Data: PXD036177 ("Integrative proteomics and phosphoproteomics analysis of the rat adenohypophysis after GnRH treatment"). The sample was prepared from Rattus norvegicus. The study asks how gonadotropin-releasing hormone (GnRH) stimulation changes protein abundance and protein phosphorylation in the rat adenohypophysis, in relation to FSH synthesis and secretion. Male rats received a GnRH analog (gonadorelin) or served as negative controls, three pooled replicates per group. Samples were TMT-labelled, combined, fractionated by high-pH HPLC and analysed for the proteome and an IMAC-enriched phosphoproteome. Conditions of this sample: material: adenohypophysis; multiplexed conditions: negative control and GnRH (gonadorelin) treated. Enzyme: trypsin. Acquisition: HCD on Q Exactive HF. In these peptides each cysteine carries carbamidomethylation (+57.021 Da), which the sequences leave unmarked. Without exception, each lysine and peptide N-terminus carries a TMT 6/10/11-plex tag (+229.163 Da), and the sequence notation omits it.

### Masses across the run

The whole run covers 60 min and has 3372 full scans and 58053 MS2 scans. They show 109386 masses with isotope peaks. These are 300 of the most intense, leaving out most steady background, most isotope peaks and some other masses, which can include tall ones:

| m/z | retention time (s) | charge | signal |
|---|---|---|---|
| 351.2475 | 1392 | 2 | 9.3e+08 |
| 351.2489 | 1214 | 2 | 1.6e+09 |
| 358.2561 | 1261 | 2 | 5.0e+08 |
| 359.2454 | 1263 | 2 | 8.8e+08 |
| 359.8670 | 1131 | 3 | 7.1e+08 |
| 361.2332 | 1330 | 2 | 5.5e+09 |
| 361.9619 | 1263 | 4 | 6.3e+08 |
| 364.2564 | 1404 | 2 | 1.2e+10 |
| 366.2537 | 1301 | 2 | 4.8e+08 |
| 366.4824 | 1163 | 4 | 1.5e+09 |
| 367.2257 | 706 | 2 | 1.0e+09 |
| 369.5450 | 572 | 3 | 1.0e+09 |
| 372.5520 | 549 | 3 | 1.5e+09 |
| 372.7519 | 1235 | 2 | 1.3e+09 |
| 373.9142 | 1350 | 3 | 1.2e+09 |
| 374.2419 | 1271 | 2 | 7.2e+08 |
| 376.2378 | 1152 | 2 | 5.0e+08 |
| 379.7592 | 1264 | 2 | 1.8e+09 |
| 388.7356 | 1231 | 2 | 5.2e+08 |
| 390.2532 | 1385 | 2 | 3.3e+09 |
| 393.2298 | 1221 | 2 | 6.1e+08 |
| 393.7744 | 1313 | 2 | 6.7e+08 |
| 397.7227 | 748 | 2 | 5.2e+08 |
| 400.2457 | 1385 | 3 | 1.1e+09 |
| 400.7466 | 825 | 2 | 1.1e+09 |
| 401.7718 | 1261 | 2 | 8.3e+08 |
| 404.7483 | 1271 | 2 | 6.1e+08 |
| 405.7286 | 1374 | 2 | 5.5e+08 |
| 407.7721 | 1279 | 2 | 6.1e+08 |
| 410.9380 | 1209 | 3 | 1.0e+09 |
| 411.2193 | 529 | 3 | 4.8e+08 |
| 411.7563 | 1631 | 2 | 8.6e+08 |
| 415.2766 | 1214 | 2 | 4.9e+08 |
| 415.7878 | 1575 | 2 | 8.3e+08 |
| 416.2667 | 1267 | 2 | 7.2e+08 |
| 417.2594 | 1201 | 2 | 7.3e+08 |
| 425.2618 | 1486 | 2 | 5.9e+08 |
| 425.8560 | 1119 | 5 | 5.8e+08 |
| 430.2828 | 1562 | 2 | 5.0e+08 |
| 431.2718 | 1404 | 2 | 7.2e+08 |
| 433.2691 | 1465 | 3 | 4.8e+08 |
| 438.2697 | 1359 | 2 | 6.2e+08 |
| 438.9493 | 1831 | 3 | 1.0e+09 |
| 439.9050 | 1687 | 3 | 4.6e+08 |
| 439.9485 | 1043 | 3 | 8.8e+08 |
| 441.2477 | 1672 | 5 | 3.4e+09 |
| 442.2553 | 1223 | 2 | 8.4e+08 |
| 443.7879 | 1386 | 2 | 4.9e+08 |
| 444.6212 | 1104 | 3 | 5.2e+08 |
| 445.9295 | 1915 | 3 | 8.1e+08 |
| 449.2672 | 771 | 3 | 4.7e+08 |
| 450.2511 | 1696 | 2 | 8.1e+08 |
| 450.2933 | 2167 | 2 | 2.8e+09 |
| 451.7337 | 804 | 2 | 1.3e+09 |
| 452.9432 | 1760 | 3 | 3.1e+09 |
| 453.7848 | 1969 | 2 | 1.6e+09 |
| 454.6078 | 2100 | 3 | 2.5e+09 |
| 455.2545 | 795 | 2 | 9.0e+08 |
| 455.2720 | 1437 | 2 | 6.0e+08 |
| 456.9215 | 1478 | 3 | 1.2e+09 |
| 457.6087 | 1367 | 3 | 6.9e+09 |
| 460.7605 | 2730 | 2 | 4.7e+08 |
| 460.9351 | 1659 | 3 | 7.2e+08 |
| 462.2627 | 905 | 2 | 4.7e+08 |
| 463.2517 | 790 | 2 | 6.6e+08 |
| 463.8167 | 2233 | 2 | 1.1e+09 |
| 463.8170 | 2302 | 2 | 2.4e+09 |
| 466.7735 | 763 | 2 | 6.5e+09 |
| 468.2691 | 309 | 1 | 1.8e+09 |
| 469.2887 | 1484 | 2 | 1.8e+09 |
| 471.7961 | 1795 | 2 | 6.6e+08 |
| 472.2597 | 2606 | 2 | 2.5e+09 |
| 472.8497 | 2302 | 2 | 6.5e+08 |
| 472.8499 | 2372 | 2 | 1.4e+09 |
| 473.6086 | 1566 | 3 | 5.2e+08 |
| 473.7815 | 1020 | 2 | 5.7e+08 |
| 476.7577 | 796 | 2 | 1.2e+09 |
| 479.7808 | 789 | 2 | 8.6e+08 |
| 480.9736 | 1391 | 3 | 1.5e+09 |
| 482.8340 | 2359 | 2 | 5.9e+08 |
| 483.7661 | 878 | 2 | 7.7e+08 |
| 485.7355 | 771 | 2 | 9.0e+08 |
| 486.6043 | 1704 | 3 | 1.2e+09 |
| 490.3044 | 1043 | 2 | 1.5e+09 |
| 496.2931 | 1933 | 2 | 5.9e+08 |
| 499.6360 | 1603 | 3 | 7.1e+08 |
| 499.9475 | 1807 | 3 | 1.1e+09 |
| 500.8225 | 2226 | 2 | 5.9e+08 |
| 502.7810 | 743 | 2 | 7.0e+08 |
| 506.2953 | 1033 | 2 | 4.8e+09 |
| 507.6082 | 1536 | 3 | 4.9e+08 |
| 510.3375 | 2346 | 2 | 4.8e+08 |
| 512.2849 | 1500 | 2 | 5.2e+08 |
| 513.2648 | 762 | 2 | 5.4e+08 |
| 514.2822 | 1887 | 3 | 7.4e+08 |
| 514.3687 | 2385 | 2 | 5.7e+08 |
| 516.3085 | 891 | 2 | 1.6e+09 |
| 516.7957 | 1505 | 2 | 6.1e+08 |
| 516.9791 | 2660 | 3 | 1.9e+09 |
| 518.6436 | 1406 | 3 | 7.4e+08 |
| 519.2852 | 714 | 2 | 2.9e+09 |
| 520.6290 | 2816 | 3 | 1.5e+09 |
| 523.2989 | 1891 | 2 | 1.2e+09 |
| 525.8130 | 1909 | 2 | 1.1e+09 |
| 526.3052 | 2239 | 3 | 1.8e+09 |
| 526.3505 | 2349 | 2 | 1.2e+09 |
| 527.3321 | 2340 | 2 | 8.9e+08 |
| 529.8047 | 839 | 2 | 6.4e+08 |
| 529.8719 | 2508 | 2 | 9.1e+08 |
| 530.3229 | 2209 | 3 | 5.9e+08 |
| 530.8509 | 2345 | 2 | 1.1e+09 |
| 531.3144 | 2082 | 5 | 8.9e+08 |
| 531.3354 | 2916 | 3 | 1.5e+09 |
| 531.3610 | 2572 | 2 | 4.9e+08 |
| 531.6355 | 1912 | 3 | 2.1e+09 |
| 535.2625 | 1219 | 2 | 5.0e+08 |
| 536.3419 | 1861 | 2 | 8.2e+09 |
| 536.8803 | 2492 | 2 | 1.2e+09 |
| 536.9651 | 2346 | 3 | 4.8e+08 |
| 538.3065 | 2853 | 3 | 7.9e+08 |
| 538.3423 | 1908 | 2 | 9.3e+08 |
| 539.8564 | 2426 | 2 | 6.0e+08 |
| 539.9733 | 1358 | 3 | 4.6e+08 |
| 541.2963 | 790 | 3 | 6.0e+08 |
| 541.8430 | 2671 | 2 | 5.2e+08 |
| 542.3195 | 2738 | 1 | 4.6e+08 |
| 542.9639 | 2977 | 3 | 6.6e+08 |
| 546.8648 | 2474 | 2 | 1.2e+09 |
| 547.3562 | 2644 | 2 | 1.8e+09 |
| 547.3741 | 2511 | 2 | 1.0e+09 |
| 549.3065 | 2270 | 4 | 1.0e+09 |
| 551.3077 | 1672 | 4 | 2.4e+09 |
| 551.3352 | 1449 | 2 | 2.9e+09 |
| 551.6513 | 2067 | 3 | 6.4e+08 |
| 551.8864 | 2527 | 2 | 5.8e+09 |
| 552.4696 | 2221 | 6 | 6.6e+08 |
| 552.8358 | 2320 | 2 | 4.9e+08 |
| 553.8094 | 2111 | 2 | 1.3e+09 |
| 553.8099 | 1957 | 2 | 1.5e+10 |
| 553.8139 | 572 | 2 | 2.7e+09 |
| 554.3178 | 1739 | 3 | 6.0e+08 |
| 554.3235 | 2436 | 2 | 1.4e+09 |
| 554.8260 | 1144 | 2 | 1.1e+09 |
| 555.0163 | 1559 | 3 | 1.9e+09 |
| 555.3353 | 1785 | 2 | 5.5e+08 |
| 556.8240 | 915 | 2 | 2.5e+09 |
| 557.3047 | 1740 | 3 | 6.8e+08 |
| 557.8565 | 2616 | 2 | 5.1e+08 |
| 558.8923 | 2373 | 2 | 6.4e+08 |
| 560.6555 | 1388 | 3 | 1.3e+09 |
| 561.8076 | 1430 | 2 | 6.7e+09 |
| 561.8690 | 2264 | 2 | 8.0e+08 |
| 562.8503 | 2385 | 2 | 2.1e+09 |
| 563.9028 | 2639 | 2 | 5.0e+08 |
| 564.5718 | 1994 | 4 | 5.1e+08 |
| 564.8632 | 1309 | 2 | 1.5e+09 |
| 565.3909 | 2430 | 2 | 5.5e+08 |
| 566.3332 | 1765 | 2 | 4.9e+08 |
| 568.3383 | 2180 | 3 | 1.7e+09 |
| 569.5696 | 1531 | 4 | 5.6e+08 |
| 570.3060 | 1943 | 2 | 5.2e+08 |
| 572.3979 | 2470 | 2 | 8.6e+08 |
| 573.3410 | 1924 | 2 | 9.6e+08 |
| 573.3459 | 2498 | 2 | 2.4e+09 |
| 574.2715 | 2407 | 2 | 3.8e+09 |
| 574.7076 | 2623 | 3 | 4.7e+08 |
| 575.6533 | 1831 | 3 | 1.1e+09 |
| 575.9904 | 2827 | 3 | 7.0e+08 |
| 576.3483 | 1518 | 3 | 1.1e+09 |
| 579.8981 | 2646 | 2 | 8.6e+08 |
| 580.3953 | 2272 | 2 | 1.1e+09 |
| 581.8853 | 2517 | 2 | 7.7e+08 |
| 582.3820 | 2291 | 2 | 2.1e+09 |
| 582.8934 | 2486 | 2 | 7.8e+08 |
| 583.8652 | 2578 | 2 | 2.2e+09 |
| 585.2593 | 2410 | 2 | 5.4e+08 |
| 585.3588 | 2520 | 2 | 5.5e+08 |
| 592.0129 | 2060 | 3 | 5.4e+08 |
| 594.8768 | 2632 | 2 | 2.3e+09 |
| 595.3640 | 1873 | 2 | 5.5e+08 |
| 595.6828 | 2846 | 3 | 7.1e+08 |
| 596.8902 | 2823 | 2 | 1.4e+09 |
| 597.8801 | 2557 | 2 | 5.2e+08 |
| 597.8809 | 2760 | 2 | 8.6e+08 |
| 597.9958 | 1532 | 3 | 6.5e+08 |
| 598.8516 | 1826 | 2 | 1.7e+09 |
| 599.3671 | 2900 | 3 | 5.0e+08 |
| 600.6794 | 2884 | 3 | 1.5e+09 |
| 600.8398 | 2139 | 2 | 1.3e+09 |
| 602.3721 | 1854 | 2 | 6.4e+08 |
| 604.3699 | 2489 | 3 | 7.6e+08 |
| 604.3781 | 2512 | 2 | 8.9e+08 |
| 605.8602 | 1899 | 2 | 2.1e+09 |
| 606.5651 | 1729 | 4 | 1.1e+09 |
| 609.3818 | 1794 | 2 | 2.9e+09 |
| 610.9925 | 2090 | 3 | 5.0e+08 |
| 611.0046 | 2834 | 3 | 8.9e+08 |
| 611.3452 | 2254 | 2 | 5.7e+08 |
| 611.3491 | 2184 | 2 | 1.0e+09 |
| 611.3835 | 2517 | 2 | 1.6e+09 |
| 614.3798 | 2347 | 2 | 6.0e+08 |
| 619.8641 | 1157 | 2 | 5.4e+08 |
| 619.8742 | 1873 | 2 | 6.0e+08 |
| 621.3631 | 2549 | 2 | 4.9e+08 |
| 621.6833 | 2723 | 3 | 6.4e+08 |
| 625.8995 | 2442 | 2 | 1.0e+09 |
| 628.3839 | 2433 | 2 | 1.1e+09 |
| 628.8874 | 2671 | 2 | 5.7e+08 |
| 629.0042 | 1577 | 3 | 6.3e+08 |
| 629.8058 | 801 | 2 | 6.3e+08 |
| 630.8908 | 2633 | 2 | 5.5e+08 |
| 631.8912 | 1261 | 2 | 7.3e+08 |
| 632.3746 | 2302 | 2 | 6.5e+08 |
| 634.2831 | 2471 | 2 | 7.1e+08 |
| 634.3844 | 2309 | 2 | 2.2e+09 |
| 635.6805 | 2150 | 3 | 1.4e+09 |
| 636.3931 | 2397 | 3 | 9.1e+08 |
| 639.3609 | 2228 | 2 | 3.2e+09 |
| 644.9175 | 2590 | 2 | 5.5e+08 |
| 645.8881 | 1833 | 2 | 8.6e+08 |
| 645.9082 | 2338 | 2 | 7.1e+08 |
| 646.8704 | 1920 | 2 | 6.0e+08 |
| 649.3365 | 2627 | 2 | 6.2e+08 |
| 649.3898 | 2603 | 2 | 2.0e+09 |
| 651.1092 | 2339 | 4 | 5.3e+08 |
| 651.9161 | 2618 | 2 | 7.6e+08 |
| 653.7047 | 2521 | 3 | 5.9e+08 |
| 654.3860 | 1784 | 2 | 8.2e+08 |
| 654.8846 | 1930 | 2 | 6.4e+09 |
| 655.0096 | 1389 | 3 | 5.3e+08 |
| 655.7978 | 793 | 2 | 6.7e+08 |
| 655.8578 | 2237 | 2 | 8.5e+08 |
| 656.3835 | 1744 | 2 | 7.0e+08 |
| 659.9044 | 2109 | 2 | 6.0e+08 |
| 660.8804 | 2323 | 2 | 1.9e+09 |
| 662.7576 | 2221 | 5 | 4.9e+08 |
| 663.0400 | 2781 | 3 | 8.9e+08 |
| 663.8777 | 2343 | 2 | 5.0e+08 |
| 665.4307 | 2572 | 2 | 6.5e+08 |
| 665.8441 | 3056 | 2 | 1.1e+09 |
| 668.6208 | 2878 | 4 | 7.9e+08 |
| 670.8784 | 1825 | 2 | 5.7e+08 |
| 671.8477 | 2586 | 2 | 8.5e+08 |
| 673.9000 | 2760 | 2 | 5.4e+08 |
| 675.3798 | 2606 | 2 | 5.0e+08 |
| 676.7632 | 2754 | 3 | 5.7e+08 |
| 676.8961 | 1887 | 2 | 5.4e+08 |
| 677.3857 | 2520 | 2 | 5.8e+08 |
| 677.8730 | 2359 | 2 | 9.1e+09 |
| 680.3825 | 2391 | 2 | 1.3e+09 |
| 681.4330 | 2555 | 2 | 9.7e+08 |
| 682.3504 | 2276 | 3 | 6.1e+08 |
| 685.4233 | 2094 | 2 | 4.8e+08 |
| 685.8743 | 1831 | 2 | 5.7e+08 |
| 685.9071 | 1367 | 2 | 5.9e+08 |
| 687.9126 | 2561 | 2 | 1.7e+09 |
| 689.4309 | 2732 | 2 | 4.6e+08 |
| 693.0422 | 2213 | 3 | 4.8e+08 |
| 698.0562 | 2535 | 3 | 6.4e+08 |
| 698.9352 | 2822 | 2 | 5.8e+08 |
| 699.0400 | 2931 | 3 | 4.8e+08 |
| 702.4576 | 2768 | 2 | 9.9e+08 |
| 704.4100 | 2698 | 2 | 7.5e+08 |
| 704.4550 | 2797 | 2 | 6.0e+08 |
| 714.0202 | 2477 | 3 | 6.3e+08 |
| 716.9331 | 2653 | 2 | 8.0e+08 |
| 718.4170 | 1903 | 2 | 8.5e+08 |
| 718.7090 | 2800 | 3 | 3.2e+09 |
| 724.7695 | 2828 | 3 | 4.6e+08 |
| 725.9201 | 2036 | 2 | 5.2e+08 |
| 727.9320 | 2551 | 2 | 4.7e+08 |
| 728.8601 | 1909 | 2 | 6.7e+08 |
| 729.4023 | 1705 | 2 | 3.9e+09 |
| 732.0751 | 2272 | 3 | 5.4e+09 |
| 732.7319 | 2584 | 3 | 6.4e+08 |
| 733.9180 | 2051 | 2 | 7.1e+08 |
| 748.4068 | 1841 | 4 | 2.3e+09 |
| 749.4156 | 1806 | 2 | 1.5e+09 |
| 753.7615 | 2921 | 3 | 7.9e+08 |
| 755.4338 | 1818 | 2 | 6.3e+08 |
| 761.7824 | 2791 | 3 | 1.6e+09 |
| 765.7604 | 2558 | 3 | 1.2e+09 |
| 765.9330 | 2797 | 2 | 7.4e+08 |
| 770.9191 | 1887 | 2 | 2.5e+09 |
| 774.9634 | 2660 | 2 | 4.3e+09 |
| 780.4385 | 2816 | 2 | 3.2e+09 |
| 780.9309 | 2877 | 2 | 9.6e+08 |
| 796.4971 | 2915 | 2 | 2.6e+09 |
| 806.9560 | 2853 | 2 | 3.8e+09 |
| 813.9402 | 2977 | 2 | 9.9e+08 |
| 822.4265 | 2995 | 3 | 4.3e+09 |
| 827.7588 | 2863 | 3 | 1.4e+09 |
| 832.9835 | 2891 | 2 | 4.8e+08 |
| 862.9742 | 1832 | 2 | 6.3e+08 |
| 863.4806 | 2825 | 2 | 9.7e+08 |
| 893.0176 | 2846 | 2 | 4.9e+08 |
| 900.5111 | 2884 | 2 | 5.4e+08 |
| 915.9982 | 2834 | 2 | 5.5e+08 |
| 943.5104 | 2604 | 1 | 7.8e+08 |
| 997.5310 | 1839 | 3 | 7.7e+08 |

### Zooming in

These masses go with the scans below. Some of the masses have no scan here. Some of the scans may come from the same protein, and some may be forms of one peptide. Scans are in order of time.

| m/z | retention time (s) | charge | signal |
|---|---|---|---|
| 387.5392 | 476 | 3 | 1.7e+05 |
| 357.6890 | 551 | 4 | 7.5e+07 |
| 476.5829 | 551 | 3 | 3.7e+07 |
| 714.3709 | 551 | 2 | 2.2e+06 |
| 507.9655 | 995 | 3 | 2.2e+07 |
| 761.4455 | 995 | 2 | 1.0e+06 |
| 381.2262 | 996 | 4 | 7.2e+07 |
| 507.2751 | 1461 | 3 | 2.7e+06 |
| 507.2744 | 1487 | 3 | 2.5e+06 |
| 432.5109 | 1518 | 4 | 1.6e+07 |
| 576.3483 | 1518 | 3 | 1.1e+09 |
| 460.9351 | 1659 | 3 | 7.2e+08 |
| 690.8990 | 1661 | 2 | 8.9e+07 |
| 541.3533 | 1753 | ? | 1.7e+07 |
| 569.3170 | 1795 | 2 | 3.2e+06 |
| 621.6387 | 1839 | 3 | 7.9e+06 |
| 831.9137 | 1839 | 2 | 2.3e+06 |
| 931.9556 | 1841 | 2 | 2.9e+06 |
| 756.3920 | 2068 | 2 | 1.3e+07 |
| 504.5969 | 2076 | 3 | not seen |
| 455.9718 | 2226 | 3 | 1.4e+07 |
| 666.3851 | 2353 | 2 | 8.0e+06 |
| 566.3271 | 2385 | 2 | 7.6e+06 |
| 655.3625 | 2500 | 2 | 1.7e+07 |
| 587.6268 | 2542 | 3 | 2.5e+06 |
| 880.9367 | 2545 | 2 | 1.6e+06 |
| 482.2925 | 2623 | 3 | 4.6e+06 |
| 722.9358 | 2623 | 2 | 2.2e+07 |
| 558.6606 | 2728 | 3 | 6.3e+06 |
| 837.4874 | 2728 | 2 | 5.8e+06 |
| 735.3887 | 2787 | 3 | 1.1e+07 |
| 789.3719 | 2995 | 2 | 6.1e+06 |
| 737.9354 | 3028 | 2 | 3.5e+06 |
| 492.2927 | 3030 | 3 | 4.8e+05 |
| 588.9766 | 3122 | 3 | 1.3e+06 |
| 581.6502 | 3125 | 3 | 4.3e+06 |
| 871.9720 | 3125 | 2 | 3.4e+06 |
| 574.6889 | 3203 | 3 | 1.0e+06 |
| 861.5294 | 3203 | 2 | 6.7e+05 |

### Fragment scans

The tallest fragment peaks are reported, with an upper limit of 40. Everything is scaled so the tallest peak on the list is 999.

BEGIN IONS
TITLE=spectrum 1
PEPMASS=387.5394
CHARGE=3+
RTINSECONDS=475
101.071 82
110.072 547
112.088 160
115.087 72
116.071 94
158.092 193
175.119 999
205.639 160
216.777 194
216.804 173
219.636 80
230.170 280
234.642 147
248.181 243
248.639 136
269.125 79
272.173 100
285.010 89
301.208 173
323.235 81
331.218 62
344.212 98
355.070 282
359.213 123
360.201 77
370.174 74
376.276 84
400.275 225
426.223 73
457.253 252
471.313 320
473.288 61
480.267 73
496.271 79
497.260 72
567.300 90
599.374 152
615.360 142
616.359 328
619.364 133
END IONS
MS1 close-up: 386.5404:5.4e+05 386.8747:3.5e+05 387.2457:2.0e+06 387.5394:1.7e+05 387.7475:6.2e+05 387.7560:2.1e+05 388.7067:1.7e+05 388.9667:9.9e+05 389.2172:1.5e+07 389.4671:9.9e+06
Interpretation: SYSPAHNR (prob. 98%)
From: Thyroid hormone receptor-associated protein 3 (Thrap3, Q5M7V8)
Fragment annotation:
m/z 175.119: y_1
m/z 426.223: y_3
m/z 497.260: y_4
m/z 480.267: b_2
m/z 567.300: b_3
m/z 158.092: y_1-NH3
m/z 110.072: H immonium
m/z 112.088: R-NH3 immonium
m/z 230.170: tag ion

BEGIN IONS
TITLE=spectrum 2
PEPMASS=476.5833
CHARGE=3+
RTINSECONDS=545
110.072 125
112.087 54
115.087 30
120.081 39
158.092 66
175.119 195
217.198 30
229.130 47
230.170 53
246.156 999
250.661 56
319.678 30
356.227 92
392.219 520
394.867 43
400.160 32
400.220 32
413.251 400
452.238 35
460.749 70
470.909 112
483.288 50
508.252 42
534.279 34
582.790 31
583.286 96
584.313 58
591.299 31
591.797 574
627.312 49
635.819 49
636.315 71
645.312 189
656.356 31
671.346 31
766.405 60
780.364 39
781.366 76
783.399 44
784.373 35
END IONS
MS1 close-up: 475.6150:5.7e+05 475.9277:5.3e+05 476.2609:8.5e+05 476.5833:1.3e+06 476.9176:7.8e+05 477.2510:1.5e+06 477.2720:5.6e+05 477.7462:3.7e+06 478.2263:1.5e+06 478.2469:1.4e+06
Interpretation: NRPADHFDAR (prob. 99%)
From: Acireductone dioxygenase (Adi1, Q562C9)
Fragment annotation:
m/z 175.119: y_1
m/z 246.156: y_2
m/z 508.252: y_4
m/z 645.312: y_5
m/z 250.661: b_2^2
m/z 392.219: b_5^2
m/z 460.749: b_6^2
m/z 534.279: b_7^2
m/z 591.797: b_8^2
m/z 627.312: b_9^2
m/z 158.092: y_1-NH3
m/z 229.130: y_2-NH3
m/z 483.288: b_2-NH3
m/z 766.405: b_5-NH3
m/z 452.238: b_6-NH3^2
m/z 582.790: b_8-H2O^2
m/z 583.286: b_8-NH3^2
m/z 470.909: parent-NH3^3
m/z 400.160: internal-DHF
m/z 110.072: H immonium
m/z 112.087: R-NH3 immonium
m/z 120.081: F immonium
m/z 230.170: tag ion

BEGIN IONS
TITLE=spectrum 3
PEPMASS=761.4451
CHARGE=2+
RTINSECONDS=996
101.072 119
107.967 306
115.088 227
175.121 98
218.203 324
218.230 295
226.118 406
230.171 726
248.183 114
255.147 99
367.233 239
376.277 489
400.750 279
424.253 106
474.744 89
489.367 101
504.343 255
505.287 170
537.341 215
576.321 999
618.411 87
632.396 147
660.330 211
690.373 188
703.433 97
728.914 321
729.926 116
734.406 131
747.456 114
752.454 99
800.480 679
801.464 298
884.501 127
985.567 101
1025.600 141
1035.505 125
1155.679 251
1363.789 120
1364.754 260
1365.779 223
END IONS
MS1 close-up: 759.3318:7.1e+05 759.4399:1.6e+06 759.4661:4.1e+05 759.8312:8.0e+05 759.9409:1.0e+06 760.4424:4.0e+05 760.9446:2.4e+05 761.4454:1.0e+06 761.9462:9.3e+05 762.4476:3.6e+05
Interpretation: HGLTHEELK (prob. 99%)
From: Thyroid hormone receptor-associated protein 3 (Thrap3, Q5M7V8)
Fragment annotation:
m/z 376.277: y_1
m/z 489.367: y_2
m/z 618.411: y_3
m/z 747.456: y_4
m/z 884.501: y_5
m/z 985.567: y_6
m/z 1155.679: y_8
m/z 367.233: b_1
m/z 424.253: b_2
m/z 537.341: b_3
m/z 752.454: parent-H2O^2

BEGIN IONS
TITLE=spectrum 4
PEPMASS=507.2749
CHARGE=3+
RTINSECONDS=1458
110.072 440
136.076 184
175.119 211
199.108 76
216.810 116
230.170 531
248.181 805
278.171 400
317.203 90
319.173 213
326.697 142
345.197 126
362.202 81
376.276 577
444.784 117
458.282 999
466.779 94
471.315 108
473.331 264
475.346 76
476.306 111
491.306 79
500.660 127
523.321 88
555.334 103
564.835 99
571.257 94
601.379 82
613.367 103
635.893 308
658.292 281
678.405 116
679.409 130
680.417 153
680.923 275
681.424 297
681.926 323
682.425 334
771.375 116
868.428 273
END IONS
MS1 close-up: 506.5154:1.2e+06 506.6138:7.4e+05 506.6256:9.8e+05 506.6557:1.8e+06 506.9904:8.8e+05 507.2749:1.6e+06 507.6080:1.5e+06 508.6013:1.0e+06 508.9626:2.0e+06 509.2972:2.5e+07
Interpretation: DLPPPISHDGSR (prob. 99%)
From: Synaptotagmin-17 (Syt17, Q62807)
Fragment annotation:
m/z 175.119: y_1
m/z 319.173: y_3
m/z 571.257: y_5
m/z 658.292: y_6
m/z 771.375: y_7
m/z 868.428: y_8
m/z 345.197: b_1
m/z 458.282: b_2
m/z 555.334: b_3
m/z 317.203: a_1
m/z 110.072: H immonium
m/z 230.170: tag ion

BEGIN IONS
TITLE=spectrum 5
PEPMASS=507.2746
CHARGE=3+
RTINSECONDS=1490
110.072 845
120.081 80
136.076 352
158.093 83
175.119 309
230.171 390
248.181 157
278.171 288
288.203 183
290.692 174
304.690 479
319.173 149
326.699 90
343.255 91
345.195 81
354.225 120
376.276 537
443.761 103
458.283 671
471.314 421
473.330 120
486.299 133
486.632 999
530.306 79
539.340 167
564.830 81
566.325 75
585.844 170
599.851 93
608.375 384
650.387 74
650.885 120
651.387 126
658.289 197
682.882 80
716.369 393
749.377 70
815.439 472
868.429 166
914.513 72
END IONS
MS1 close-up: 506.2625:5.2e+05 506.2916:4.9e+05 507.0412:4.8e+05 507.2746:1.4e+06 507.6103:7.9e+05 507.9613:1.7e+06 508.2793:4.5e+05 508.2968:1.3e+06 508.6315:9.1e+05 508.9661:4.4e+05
Same precursor as scan 4. The peaks in common include that scan's b_1, b_2, y_1, y_3, y_6 and y_8.
Interpretation: DLPPPISHDGSR (prob. 99%)
From: Synaptotagmin-17 (Syt17, Q62807)
Fragment annotation:
m/z 175.119: y_1
m/z 319.173: y_3
m/z 658.289: y_6
m/z 868.429: y_8
m/z 345.195: b_1
m/z 458.283: b_2
m/z 158.093: y_1-NH3
m/z 110.072: H immonium
m/z 230.171: tag ion

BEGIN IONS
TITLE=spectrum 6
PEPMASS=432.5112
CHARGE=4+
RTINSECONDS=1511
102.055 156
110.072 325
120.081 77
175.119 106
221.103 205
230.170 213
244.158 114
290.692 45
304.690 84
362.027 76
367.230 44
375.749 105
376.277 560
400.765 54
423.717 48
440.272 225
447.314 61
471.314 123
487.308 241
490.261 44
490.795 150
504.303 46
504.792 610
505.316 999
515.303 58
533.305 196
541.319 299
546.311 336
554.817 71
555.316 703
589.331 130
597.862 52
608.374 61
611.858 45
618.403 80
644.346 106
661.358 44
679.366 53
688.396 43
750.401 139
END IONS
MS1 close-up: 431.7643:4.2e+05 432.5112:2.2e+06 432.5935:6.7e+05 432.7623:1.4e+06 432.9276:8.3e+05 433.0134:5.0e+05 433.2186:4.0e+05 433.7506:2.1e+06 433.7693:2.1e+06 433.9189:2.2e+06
Interpretation: YKEETIEK (prob. 99%)
From: Large ribosomal subunit protein uL24 (Rpl26, P12749)
Fragment annotation:
m/z 376.277: y_1
m/z 505.316: y_2
m/z 618.403: y_3
m/z 375.749: b_2^2
m/z 440.272: b_3^2
m/z 504.792: b_4^2
m/z 555.316: b_5^2
m/z 611.858: b_6^2
m/z 487.308: y_2-H2O
m/z 244.158: y_2-H2O^2
m/z 546.311: b_5-H2O^2
m/z 102.055: E immonium
m/z 230.170: tag ion
Probably mixed in: IQHVVESVR (3+), giving y_1 175.119, b_2 471.314, y_4 490.261, y_5 589.331, b_3 608.374, y_6 688.396

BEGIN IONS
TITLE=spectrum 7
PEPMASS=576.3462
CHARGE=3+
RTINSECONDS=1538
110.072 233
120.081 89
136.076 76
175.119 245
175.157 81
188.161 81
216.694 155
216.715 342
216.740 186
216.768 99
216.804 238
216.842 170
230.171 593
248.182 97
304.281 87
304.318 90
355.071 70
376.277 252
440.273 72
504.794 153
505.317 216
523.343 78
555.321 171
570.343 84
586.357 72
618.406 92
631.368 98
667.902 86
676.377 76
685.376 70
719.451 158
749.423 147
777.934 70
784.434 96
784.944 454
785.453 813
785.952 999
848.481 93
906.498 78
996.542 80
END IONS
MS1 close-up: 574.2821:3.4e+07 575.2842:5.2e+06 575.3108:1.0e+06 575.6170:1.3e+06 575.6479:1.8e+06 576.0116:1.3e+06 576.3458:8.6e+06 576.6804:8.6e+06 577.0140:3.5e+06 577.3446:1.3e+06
The same neutral mass as scan 6, in a different charge state and at about the same time. Shared peaks include that scan's b_3^2, b_4^2, b_5^2, y_1, y_2 and y_3.
Interpretation: YKEETIEK (prob. 99%)
From: Large ribosomal subunit protein uL24 (Rpl26, P12749)
Fragment annotation:
m/z 376.277: y_1
m/z 505.317: y_2
m/z 618.406: y_3
m/z 719.451: y_4
m/z 848.481: y_5
m/z 667.902: y_7^2
m/z 440.273: b_3^2
m/z 504.794: b_4^2
m/z 555.321: b_5^2
m/z 676.377: b_7^2
m/z 570.343: parent-H2O^3
m/z 136.076: Y immonium
m/z 230.171: tag ion

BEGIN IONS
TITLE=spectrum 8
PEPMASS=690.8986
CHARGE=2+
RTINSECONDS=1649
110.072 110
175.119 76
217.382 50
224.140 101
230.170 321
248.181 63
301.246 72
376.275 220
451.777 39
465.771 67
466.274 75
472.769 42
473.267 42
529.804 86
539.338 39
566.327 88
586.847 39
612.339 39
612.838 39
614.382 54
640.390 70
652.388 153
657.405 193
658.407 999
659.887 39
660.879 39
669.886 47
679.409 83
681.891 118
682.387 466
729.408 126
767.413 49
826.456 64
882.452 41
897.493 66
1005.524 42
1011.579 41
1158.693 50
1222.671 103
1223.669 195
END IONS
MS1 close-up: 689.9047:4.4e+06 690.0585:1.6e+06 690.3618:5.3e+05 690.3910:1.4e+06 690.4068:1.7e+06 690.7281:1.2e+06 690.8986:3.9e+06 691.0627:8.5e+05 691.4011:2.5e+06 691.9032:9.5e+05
Interpretation: LRDDFEK (prob. 99%)
From: Thyroid hormone receptor-associated protein 3 (Thrap3, Q5M7V8)
Fragment annotation:
m/z 376.275: y_1
m/z 652.388: y_3
m/z 767.413: y_4
m/z 614.382: b_3
m/z 729.408: b_4
m/z 1005.524: b_6
m/z 681.891: parent-H2O^2
m/z 682.387: parent-NH3^2
m/z 230.170: tag ion

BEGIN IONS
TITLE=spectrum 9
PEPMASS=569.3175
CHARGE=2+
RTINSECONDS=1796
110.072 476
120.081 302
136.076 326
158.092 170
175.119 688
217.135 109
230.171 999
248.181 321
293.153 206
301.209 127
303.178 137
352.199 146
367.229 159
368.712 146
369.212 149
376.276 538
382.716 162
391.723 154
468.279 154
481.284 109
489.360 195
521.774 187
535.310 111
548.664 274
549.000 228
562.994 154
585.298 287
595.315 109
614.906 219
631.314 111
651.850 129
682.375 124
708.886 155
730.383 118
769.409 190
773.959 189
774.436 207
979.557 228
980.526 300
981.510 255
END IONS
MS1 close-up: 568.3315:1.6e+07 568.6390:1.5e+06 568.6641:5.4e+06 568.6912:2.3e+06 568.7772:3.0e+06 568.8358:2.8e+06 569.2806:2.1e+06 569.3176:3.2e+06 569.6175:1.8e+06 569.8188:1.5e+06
Interpretation: AYAFSPPR (prob. 98%)
From: Diacylglycerol lipase-beta (Daglb, P0C1S9)
Fragment annotation:
m/z 175.119: y_1
m/z 301.209: b_1
m/z 535.310: b_3
m/z 682.375: b_4
m/z 769.409: b_5
m/z 158.092: y_1-NH3
m/z 352.199: y_3-NH3
m/z 120.081: F immonium
m/z 136.076: Y immonium
m/z 230.171: tag ion

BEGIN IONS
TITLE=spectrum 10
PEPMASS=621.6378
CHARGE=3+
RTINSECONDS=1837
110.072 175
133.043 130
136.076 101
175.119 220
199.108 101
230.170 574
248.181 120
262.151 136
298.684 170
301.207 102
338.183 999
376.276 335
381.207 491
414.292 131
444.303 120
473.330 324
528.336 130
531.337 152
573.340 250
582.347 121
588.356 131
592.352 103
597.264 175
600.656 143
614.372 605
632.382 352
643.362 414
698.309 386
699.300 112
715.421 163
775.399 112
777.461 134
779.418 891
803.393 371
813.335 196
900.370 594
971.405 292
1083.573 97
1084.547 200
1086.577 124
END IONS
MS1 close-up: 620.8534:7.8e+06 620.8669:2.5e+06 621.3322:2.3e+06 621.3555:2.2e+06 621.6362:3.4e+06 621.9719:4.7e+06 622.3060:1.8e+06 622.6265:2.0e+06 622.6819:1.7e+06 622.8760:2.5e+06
Interpretation: TLSTM(ox)IASDTSGDYR (prob. 99%)
From: Annexin (Anxa7, F7F6D1)
Fragment annotation:
m/z 175.119: y_1
m/z 338.183: y_2
m/z 597.264: y_5
m/z 698.309: y_6
m/z 813.335: y_7
m/z 900.370: y_8
m/z 971.405: y_9
m/z 444.303: b_2
m/z 531.337: b_3
m/z 632.382: b_4
m/z 779.418: b_5
m/z 614.372: b_4-H2O
m/z 715.421: b_5-CH4SO
m/z 136.076: Y immonium
m/z 230.170: tag ion

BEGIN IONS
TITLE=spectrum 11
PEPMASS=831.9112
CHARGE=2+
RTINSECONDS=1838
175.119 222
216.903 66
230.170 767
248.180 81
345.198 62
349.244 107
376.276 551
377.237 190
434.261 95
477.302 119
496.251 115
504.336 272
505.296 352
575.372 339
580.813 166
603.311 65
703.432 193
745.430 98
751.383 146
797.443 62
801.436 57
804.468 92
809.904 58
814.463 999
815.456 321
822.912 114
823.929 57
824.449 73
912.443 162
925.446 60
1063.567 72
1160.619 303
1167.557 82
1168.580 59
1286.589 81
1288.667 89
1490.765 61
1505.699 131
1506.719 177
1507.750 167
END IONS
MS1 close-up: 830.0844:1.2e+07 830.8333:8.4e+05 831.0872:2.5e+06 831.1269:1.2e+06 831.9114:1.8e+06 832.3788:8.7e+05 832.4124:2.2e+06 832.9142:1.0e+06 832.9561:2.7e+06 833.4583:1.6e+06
Interpretation: FTGTDSSIEYSAR (prob. 80%)
From: Sorting nexin-16 (Snx16, P57769), if the peptide is right
Fragment annotation:
m/z 175.119: y_1
m/z 496.251: y_4
m/z 912.443: y_8
m/z 1286.589: y_12
m/z 377.237: b_1
m/z 751.383: b_5
m/z 925.446: b_7
m/z 349.244: a_1
m/z 822.912: parent-H2O^2
m/z 230.170: tag ion

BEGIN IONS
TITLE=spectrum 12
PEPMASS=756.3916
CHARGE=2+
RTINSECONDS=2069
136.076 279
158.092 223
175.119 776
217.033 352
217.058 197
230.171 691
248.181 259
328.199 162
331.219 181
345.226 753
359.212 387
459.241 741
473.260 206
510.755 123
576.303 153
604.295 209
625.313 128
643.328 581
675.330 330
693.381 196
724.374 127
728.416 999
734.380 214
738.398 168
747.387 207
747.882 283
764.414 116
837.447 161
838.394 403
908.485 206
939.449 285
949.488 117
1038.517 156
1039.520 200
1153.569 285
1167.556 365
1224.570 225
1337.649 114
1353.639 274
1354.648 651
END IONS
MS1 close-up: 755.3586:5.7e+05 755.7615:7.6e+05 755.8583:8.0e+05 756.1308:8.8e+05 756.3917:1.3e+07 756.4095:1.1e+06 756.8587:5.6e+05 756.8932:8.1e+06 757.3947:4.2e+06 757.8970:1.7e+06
Interpretation: ENMAYTVEGIR (prob. 99%)
From: Cytochrome b-c1 complex subunit 2, mitochondrial (Uqcrc2, P32551)
Fragment annotation:
m/z 175.119: y_1
m/z 345.226: y_3
m/z 837.447: y_7
m/z 908.485: y_8
m/z 1039.520: y_9
m/z 1153.569: y_10
m/z 359.212: b_1
m/z 473.260: b_2
m/z 604.295: b_3
m/z 675.330: b_4
m/z 838.394: b_5
m/z 939.449: b_6
m/z 1038.517: b_7
m/z 1167.556: b_8
m/z 1224.570: b_9
m/z 1337.649: b_10
m/z 158.092: y_1-NH3
m/z 328.199: y_3-NH3
m/z 331.219: a_1
m/z 576.303: a_3
m/z 747.387: parent-H2O^2
m/z 747.882: parent-NH3^2
m/z 136.076: Y immonium
m/z 230.171: tag ion

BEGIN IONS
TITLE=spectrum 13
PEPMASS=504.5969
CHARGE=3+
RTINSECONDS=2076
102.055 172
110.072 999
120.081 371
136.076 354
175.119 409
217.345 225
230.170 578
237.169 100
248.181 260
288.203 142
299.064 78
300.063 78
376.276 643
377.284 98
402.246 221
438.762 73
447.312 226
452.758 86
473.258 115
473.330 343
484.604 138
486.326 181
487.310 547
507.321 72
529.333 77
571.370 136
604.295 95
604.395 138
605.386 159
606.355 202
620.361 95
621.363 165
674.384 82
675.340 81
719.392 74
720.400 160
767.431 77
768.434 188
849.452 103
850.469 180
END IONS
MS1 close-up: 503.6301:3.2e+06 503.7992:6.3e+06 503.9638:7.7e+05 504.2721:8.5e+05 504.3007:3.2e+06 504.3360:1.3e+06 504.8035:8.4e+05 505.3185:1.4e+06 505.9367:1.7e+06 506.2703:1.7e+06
Same neutral mass as scan 12, in a different charge state and at about the same time. Recurring here: scan 12's b_2, b_3, b_4 and y_1.
Interpretation: ENMAYTVEGIR (prob. 98%)
From: Cytochrome b-c1 complex subunit 2, mitochondrial (Uqcrc2, P32551)
Fragment annotation:
m/z 175.119: y_1
m/z 288.203: y_2
m/z 674.384: y_6
m/z 473.258: b_2
m/z 604.295: b_3
m/z 675.340: b_4
m/z 102.055: E immonium
m/z 136.076: Y immonium
m/z 230.170: tag ion

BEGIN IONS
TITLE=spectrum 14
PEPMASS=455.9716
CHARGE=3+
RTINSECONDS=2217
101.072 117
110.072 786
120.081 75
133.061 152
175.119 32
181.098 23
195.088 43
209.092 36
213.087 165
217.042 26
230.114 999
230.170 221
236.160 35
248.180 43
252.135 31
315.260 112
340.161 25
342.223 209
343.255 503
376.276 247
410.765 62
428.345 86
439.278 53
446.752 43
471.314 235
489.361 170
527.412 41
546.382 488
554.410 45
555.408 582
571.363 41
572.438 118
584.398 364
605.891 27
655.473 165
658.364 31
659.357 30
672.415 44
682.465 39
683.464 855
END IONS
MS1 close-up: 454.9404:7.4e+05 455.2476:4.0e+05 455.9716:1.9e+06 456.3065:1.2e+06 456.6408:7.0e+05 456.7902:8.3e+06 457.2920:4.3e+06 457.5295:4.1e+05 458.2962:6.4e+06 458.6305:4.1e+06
Interpretation: IQLVHGLK (prob. 99%)
From: Synaptotagmin-17 (Syt17, Q62807)
Fragment annotation:
m/z 376.276: y_1
m/z 489.361: y_2
m/z 546.382: y_3
m/z 342.223: y_4^2
m/z 343.255: b_1
m/z 471.314: b_2
m/z 584.398: b_3
m/z 683.464: b_4
m/z 410.765: b_5^2
m/z 439.278: b_6^2
m/z 315.260: a_1
m/z 655.473: a_4
m/z 195.088: internal-HG
m/z 101.072: Q immonium
m/z 110.072: H immonium
m/z 230.170: tag ion

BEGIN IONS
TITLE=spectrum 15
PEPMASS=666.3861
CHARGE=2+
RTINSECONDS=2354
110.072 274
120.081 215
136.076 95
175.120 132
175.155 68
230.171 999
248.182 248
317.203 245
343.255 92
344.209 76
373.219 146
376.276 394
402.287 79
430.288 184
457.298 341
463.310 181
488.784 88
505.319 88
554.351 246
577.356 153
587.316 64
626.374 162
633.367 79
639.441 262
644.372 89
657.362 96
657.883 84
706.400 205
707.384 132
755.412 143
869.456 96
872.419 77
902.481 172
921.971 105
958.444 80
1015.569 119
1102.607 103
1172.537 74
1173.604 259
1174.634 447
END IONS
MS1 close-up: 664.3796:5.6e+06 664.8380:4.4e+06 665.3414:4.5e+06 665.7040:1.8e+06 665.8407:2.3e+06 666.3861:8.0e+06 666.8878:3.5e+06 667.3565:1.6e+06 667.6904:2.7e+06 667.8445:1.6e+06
Interpretation: SLFEYSK (prob. 99%)
From: Diacylglycerol lipase-beta (Daglb, P0C1S9)
Fragment annotation:
m/z 376.276: y_1
m/z 463.310: y_2
m/z 626.374: y_3
m/z 755.412: y_4
m/z 902.481: y_5
m/z 1015.569: y_6
m/z 317.203: b_1
m/z 430.288: b_2
m/z 577.356: b_3
m/z 706.400: b_4
m/z 869.456: b_5
m/z 402.287: a_2
m/z 120.081: F immonium
m/z 136.076: Y immonium
m/z 230.171: tag ion

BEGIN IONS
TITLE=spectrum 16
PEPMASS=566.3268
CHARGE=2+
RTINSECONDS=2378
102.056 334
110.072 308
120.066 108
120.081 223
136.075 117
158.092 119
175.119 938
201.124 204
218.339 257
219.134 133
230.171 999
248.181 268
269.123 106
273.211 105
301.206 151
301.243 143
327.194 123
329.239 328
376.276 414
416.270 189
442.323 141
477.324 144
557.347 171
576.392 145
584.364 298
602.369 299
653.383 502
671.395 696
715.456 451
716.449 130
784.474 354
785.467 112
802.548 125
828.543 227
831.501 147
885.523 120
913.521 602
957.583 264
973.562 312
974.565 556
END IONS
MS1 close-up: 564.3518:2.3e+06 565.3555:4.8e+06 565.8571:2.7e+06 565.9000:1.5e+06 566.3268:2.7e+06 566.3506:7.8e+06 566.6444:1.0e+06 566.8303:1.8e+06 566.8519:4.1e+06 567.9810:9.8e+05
Interpretation: VSPASLEVT (prob. 99%)
From: Synaptotagmin-17 (Syt17, Q62807)
Fragment annotation:
m/z 120.066: y_1
m/z 219.134: y_2
m/z 329.239: b_1
m/z 416.270: b_2
m/z 584.364: b_4
m/z 671.395: b_5
m/z 784.474: b_6
m/z 913.521: b_7
m/z 102.056: y_1-H2O
m/z 201.124: y_2-H2O
m/z 653.383: b_5-H2O
m/z 301.243: a_1
m/z 885.523: a_7
m/z 230.171: tag ion

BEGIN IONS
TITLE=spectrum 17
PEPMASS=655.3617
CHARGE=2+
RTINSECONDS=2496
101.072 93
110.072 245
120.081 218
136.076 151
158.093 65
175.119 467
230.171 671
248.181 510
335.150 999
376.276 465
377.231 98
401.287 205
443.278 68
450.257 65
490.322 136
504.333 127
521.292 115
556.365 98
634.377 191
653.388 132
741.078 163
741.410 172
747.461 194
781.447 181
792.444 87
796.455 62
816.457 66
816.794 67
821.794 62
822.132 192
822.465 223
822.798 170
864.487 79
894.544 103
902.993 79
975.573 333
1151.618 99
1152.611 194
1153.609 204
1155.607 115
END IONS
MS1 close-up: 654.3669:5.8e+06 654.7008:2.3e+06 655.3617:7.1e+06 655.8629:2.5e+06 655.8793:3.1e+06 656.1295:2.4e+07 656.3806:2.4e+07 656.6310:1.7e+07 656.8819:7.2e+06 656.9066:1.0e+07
Interpretation: GYALLIDCR (prob. 99%)
From: Galactokinase (Galk1, A0A8I6ARU6)
Fragment annotation:
m/z 175.119: y_1
m/z 335.150: y_2
m/z 450.257: b_2
m/z 521.292: b_3
m/z 634.377: b_4
m/z 747.461: b_5
m/z 975.573: b_7
m/z 158.093: y_1-NH3
m/z 136.076: Y immonium
m/z 230.171: tag ion

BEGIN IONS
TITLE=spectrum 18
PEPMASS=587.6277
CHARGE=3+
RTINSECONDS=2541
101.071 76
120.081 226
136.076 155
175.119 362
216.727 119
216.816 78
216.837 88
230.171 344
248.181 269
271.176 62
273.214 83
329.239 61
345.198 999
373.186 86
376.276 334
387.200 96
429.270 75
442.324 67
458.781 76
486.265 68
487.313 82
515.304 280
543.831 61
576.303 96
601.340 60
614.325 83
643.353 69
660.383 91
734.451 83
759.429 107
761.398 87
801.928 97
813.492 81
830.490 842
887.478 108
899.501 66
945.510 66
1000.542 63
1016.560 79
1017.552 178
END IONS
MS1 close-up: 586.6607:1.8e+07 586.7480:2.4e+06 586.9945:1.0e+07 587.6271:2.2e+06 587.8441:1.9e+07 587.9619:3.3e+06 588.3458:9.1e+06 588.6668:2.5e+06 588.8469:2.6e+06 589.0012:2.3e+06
Interpretation: QAM(ox)FNYFQVPDR (prob. 99%)
From: N-acetyl-D-glucosamine kinase (Nagk, P81799)
Fragment annotation:
m/z 175.119: y_1
m/z 387.200: y_3
m/z 486.265: y_4
m/z 614.325: y_5
m/z 761.398: y_6
m/z 429.270: b_2
m/z 576.303: b_3
m/z 101.071: Q immonium
m/z 120.081: F immonium
m/z 136.076: Y immonium
m/z 230.171: tag ion

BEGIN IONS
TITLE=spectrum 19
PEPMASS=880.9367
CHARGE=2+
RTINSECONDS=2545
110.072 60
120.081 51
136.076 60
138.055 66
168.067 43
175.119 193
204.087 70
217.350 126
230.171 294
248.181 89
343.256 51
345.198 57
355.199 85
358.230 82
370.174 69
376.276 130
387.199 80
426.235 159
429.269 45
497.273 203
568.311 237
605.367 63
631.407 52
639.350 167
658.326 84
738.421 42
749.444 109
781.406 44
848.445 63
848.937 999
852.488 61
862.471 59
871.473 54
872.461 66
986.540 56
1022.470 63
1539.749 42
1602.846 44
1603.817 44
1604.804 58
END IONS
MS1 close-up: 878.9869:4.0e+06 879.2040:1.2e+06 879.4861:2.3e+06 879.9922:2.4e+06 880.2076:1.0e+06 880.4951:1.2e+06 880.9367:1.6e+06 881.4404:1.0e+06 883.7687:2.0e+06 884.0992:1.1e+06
The same neutral mass as scan 18, at another charge and at about the same time. Recurring here: scan 18's b_2, y_1 and y_3.
Interpretation: QAM(ox)FNYFQVPDR (prob. 90%)
From: N-acetyl-D-glucosamine kinase (Nagk, P81799)
Fragment annotation:
m/z 175.119: y_1
m/z 387.199: y_3
m/z 358.230: b_1
m/z 429.269: b_2
m/z 370.174: y_3-NH3
m/z 848.937: parent-CH4SO^2
m/z 120.081: F immonium
m/z 136.076: Y immonium
m/z 230.171: tag ion

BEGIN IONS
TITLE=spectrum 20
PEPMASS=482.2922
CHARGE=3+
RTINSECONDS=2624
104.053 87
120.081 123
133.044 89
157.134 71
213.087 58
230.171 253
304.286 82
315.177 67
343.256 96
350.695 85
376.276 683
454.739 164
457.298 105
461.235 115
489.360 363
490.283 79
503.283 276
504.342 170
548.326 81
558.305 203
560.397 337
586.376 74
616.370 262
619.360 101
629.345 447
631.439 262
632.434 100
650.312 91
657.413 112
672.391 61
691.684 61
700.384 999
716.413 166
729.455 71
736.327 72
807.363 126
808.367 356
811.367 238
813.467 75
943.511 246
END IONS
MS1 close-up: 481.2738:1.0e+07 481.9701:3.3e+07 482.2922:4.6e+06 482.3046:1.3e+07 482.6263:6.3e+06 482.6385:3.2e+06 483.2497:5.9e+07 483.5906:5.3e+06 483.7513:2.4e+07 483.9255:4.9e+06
Interpretation: ICLLPDQK (prob. 99%)
From: Synaptotagmin-17 (Syt17, Q62807)
Fragment annotation:
m/z 376.276: y_1
m/z 504.342: y_2
m/z 619.360: y_3
m/z 716.413: y_4
m/z 343.256: b_1
m/z 503.283: b_2
m/z 616.370: b_3
m/z 729.455: b_4
m/z 133.044: C(cam) immonium
m/z 230.171: tag ion
Probably mixed in: DVNAAIAAIK (3+), giving y_2 489.360, b_3 558.305, y_3 560.397, b_4 629.345, y_4 631.439, b_5 700.384, b_6 813.467

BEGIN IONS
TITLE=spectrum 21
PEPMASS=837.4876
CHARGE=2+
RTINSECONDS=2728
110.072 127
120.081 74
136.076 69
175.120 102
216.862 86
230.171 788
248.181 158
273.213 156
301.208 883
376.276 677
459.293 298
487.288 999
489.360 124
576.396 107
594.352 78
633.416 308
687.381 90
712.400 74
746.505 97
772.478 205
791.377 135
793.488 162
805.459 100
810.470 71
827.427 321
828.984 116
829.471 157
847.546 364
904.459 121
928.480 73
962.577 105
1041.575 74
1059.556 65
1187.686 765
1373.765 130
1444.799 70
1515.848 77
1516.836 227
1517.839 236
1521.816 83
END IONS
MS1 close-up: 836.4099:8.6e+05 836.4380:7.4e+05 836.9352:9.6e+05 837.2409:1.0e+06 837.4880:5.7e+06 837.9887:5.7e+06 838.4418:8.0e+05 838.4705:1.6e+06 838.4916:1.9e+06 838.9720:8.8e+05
Interpretation: AWPQDTIGSLK (prob. 99%)
From: Transmembrane and ubiquitin-like domain-containing protein 1 (Tmub1, Q53AQ4)
Fragment annotation:
m/z 376.276: y_1
m/z 489.360: y_2
m/z 576.396: y_3
m/z 633.416: y_4
m/z 746.505: y_5
m/z 847.546: y_6
m/z 962.577: y_7
m/z 1187.686: y_9
m/z 594.352: y_9^2
m/z 1373.765: y_10
m/z 687.381: y_10^2
m/z 301.208: b_1
m/z 487.288: b_2
m/z 712.400: b_4
m/z 827.427: b_5
m/z 928.480: b_6
m/z 273.213: a_1
m/z 459.293: a_2
m/z 828.984: parent-NH3^2
m/z 230.171: tag ion

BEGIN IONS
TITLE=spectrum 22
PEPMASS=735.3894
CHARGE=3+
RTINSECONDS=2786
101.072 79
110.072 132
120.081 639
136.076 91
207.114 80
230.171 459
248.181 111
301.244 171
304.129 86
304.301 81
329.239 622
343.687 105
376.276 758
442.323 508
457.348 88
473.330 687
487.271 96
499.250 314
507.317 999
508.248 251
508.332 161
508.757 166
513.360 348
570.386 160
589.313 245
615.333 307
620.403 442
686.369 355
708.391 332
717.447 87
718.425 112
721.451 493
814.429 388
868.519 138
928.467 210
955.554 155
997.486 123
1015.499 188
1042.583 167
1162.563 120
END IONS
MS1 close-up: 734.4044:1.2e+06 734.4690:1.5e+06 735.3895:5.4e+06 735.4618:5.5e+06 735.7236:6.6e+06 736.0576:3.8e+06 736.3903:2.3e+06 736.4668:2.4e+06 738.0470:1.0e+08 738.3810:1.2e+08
Interpretation: EQQAQNSFSSFTLMK (prob. 99%)
From: N-acetyl-D-glucosamine kinase (Nagk, P81799)
Fragment annotation:
m/z 376.276: y_1
m/z 507.317: y_2
m/z 620.403: y_3
m/z 721.451: y_4
m/z 868.519: y_5
m/z 955.554: y_6
m/z 1042.583: y_7
m/z 487.271: b_2
m/z 615.333: b_3
m/z 686.369: b_4
m/z 814.429: b_5
m/z 928.467: b_6
m/z 1015.499: b_7
m/z 1162.563: b_8
m/z 997.486: b_7-H2O
m/z 101.072: Q immonium
m/z 120.081: F immonium
m/z 230.171: tag ion

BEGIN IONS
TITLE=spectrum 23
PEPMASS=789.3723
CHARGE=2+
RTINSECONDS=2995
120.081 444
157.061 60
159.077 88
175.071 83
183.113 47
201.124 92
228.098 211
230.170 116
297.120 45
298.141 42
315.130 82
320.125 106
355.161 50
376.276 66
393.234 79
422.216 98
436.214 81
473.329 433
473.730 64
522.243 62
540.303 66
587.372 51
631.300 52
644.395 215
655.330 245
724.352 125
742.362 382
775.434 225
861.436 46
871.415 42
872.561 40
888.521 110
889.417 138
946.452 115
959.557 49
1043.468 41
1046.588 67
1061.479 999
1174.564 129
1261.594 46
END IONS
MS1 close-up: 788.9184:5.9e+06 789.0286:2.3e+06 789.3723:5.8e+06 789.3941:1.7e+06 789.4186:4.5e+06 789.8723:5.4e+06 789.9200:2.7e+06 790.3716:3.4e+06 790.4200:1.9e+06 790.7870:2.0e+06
Interpretation: no peptide assigned

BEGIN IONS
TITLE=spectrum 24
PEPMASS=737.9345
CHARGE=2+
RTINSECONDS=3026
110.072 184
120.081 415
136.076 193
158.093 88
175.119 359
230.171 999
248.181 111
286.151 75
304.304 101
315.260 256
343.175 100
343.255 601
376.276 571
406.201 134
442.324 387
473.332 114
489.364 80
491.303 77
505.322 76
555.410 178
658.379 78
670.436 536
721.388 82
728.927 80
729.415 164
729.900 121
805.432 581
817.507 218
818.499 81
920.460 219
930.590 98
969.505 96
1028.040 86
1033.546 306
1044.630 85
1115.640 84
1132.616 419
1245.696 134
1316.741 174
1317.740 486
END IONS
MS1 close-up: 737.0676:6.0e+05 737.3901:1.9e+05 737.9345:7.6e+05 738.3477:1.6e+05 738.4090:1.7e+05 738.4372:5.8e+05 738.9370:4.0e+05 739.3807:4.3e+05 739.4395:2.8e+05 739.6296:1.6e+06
Interpretation: LVLDFINAGGAR (prob. 99%)
From: Kelch-like protein 42 (Klhl42, D4A9Z3)
Fragment annotation:
m/z 175.119: y_1
m/z 805.432: y_8
m/z 920.460: y_9
m/z 1033.546: y_10
m/z 1132.616: y_11
m/z 343.255: b_1
m/z 442.324: b_2
m/z 555.410: b_3
m/z 670.436: b_4
m/z 817.507: b_5
m/z 930.590: b_6
m/z 1044.630: b_7
m/z 158.093: y_1-NH3
m/z 286.151: y_3-NH3
m/z 343.175: y_4-NH3
m/z 315.260: a_1
m/z 728.927: parent-H2O^2
m/z 729.415: parent-NH3^2
m/z 120.081: F immonium
m/z 230.171: tag ion

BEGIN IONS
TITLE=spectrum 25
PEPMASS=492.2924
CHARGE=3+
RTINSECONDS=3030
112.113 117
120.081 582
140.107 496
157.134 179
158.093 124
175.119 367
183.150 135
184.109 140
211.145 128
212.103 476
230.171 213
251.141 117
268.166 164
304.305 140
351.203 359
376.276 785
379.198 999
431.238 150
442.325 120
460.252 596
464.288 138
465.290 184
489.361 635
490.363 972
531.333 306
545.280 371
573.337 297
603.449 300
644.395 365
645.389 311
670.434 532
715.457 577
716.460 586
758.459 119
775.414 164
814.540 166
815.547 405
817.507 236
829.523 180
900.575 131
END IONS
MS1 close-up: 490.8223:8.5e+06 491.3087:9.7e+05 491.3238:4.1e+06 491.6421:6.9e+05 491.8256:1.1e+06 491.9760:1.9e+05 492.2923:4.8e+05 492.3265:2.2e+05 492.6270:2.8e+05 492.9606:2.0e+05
Same neutral mass as scan 24, at another charge and at about the same time. Shared peaks include scan 24's b_2, b_4, b_5 and y_1.
Interpretation: LVLDFINAGGAR (prob. 99%)
From: Kelch-like protein 42 (Klhl42, D4A9Z3)
Fragment annotation:
m/z 175.119: y_1
m/z 431.238: y_5
m/z 545.280: y_6
m/z 442.325: b_2
m/z 670.434: b_4
m/z 817.507: b_5
m/z 158.093: y_1-NH3
m/z 120.081: F immonium
m/z 230.171: tag ion

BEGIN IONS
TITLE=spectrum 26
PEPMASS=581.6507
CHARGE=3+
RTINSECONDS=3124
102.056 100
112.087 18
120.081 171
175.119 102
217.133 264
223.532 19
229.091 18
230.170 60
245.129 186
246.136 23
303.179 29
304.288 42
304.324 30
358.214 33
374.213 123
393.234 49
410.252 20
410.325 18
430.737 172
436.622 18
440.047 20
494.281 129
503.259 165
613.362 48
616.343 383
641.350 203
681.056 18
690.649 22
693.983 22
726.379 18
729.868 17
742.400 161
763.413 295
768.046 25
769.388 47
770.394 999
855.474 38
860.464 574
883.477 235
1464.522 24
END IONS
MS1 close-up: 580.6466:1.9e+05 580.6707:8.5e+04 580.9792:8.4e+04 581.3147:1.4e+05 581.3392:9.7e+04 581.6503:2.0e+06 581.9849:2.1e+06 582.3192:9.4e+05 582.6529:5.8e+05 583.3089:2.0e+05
Interpretation: YTFEIPFLEAQR (prob. 99%)
From: Synaptotagmin-17 (Syt17, Q62807)
Fragment annotation:
m/z 175.119: y_1
m/z 303.179: y_2
m/z 374.213: y_3
m/z 503.259: y_4
m/z 616.343: y_5
m/z 763.413: y_6
m/z 860.464: y_7
m/z 430.737: y_7^2
m/z 393.234: b_1
m/z 494.281: b_2
m/z 641.350: b_3
m/z 770.394: b_4
m/z 883.477: b_5
m/z 613.362: a_3
m/z 742.400: a_4
m/z 217.133: internal-PF-CO
m/z 245.129: internal-PF
m/z 358.214: internal-IPF
m/z 102.056: E immonium
m/z 112.087: R-NH3 immonium
m/z 120.081: F immonium
m/z 230.170: tag ion

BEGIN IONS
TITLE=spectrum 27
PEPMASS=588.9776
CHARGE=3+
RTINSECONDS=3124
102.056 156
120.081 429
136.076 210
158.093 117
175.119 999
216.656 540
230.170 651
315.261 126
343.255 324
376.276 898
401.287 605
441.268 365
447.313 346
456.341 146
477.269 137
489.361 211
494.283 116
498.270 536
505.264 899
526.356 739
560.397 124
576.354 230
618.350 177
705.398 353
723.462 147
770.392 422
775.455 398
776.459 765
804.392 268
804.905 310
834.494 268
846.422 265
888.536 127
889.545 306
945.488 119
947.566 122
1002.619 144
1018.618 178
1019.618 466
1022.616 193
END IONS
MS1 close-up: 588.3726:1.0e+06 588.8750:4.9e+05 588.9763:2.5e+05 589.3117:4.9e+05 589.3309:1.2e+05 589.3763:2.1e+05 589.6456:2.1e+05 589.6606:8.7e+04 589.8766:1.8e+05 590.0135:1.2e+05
Interpretation: MSHRTSSAFRAER (prob. 25%); alternatively YTFEIPFLEAQR + a sodium ion in place of a proton (+21.982 Da) (site open) (prob. 20%)
Another sequence also explains some of the peaks.
Fragment annotation for the first candidate:
m/z 175.119: y_1
m/z 158.093: y_1-NH3
m/z 102.056: E immonium
m/z 120.081: F immonium
m/z 230.170: tag ion

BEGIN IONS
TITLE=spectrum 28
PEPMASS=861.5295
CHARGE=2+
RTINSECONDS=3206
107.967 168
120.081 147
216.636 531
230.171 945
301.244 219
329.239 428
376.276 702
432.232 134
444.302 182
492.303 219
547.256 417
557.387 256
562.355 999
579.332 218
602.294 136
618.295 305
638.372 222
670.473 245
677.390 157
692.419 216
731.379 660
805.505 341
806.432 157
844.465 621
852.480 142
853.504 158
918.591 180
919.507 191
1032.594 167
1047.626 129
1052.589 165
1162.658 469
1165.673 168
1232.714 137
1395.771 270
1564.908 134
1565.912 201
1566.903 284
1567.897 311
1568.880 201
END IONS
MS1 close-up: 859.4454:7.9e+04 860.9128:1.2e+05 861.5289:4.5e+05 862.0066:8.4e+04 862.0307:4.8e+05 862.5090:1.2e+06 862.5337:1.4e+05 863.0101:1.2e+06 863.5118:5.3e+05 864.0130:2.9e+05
Interpretation: TLLLTVVDFDK (prob. 99%)
From: Synaptotagmin-17 (Syt17, Q62807)
Fragment annotation:
m/z 376.276: y_1
m/z 638.372: y_3
m/z 852.480: y_5
m/z 1052.589: y_7
m/z 1165.673: y_8
m/z 444.302: b_2
m/z 557.387: b_3
m/z 670.473: b_4
m/z 120.081: F immonium
m/z 230.171: tag ion

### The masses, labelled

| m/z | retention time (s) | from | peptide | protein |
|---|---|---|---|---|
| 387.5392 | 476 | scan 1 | SYSPAHNR | Thrap3 |
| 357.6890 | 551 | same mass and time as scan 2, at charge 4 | NRPADHFDAR | Adi1 |
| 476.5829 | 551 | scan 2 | NRPADHFDAR | Adi1 |
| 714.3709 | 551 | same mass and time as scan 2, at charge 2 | NRPADHFDAR | Adi1 |
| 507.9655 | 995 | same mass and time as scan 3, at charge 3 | HGLTHEELK | Thrap3 |
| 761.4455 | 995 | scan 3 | HGLTHEELK | Thrap3 |
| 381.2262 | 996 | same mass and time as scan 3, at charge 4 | HGLTHEELK | Thrap3 |
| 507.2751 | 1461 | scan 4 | DLPPPISHDGSR | Syt17 |
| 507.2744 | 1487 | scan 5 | DLPPPISHDGSR | Syt17 |
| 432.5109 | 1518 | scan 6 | YKEETIEK | Rpl26 |
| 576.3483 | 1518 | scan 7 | YKEETIEK | Rpl26 |
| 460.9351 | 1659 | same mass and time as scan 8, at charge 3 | LRDDFEK | Thrap3 |
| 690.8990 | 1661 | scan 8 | LRDDFEK | Thrap3 |
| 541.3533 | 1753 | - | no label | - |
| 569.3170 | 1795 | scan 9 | AYAFSPPR | Daglb |
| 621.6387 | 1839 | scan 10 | TLSTM(ox)IASDTSGDYR | Anxa7 |
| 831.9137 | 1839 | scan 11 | FTGTDSSIEYSAR (uncertain) | Snx16, if the peptide is right |
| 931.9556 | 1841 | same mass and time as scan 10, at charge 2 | TLSTM(ox)IASDTSGDYR | Anxa7 |
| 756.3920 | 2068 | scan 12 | ENMAYTVEGIR | Uqcrc2 |
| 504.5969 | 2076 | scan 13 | ENMAYTVEGIR | Uqcrc2 |
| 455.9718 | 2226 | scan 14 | IQLVHGLK | Syt17 |
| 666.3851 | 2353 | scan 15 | SLFEYSK | Daglb |
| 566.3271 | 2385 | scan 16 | VSPASLEVT | Syt17 |
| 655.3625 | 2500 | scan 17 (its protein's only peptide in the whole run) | GYALLIDCR | Galk1 (rests on one peptide) |
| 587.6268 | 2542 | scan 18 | QAM(ox)FNYFQVPDR | Nagk |
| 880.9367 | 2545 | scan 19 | QAM(ox)FNYFQVPDR | Nagk |
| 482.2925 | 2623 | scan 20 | ICLLPDQK | Syt17 |
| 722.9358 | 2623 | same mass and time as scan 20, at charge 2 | ICLLPDQK | Syt17 |
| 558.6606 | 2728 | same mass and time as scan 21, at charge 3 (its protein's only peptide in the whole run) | AWPQDTIGSLK | Tmub1 (rests on one peptide) |
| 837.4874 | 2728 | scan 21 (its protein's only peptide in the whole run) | AWPQDTIGSLK | Tmub1 (rests on one peptide) |
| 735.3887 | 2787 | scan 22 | EQQAQNSFSSFTLMK | Nagk |
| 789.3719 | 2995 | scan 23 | no label | - |
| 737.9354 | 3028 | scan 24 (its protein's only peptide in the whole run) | LVLDFINAGGAR | Klhl42 (rests on one peptide) |
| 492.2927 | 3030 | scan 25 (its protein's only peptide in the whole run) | LVLDFINAGGAR | Klhl42 (rests on one peptide) |
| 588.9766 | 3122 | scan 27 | MSHRTSSAFRAER (only a guess) | - |
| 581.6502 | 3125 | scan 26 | YTFEIPFLEAQR | Syt17 |
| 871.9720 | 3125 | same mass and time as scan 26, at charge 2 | YTFEIPFLEAQR | Syt17 |
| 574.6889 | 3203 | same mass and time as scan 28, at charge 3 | TLLLTVVDFDK | Syt17 |
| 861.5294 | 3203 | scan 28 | TLLLTVVDFDK | Syt17 |

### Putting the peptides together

- Scans 1, 3 and 8: 3 peptides of Thyroid hormone receptor-associated protein 3 (Thrap3, Q5M7V8). These scans cover residues 53-60, 411-417 and 686-694 of its 951 residues.
- Scans 4, 5, 14, 16, 20, 26 and 28: 6 peptides of Synaptotagmin-17 (Syt17, Q62807). These scans cover residues 210-221, 233-240, 260-271, 273-283, 363-370 and 466-474 of its 474 residues.
- Scans 9 and 15: 2 peptides of Diacylglycerol lipase-beta (Daglb, P0C1S9). These scans cover residues 465-472 and 478-484 of its 668 residues.
- Scans 18, 19 and 22: 2 peptides of N-acetyl-D-glucosamine kinase (Nagk, P81799). These scans cover residues 186-197 and 292-306 of its 343 residues.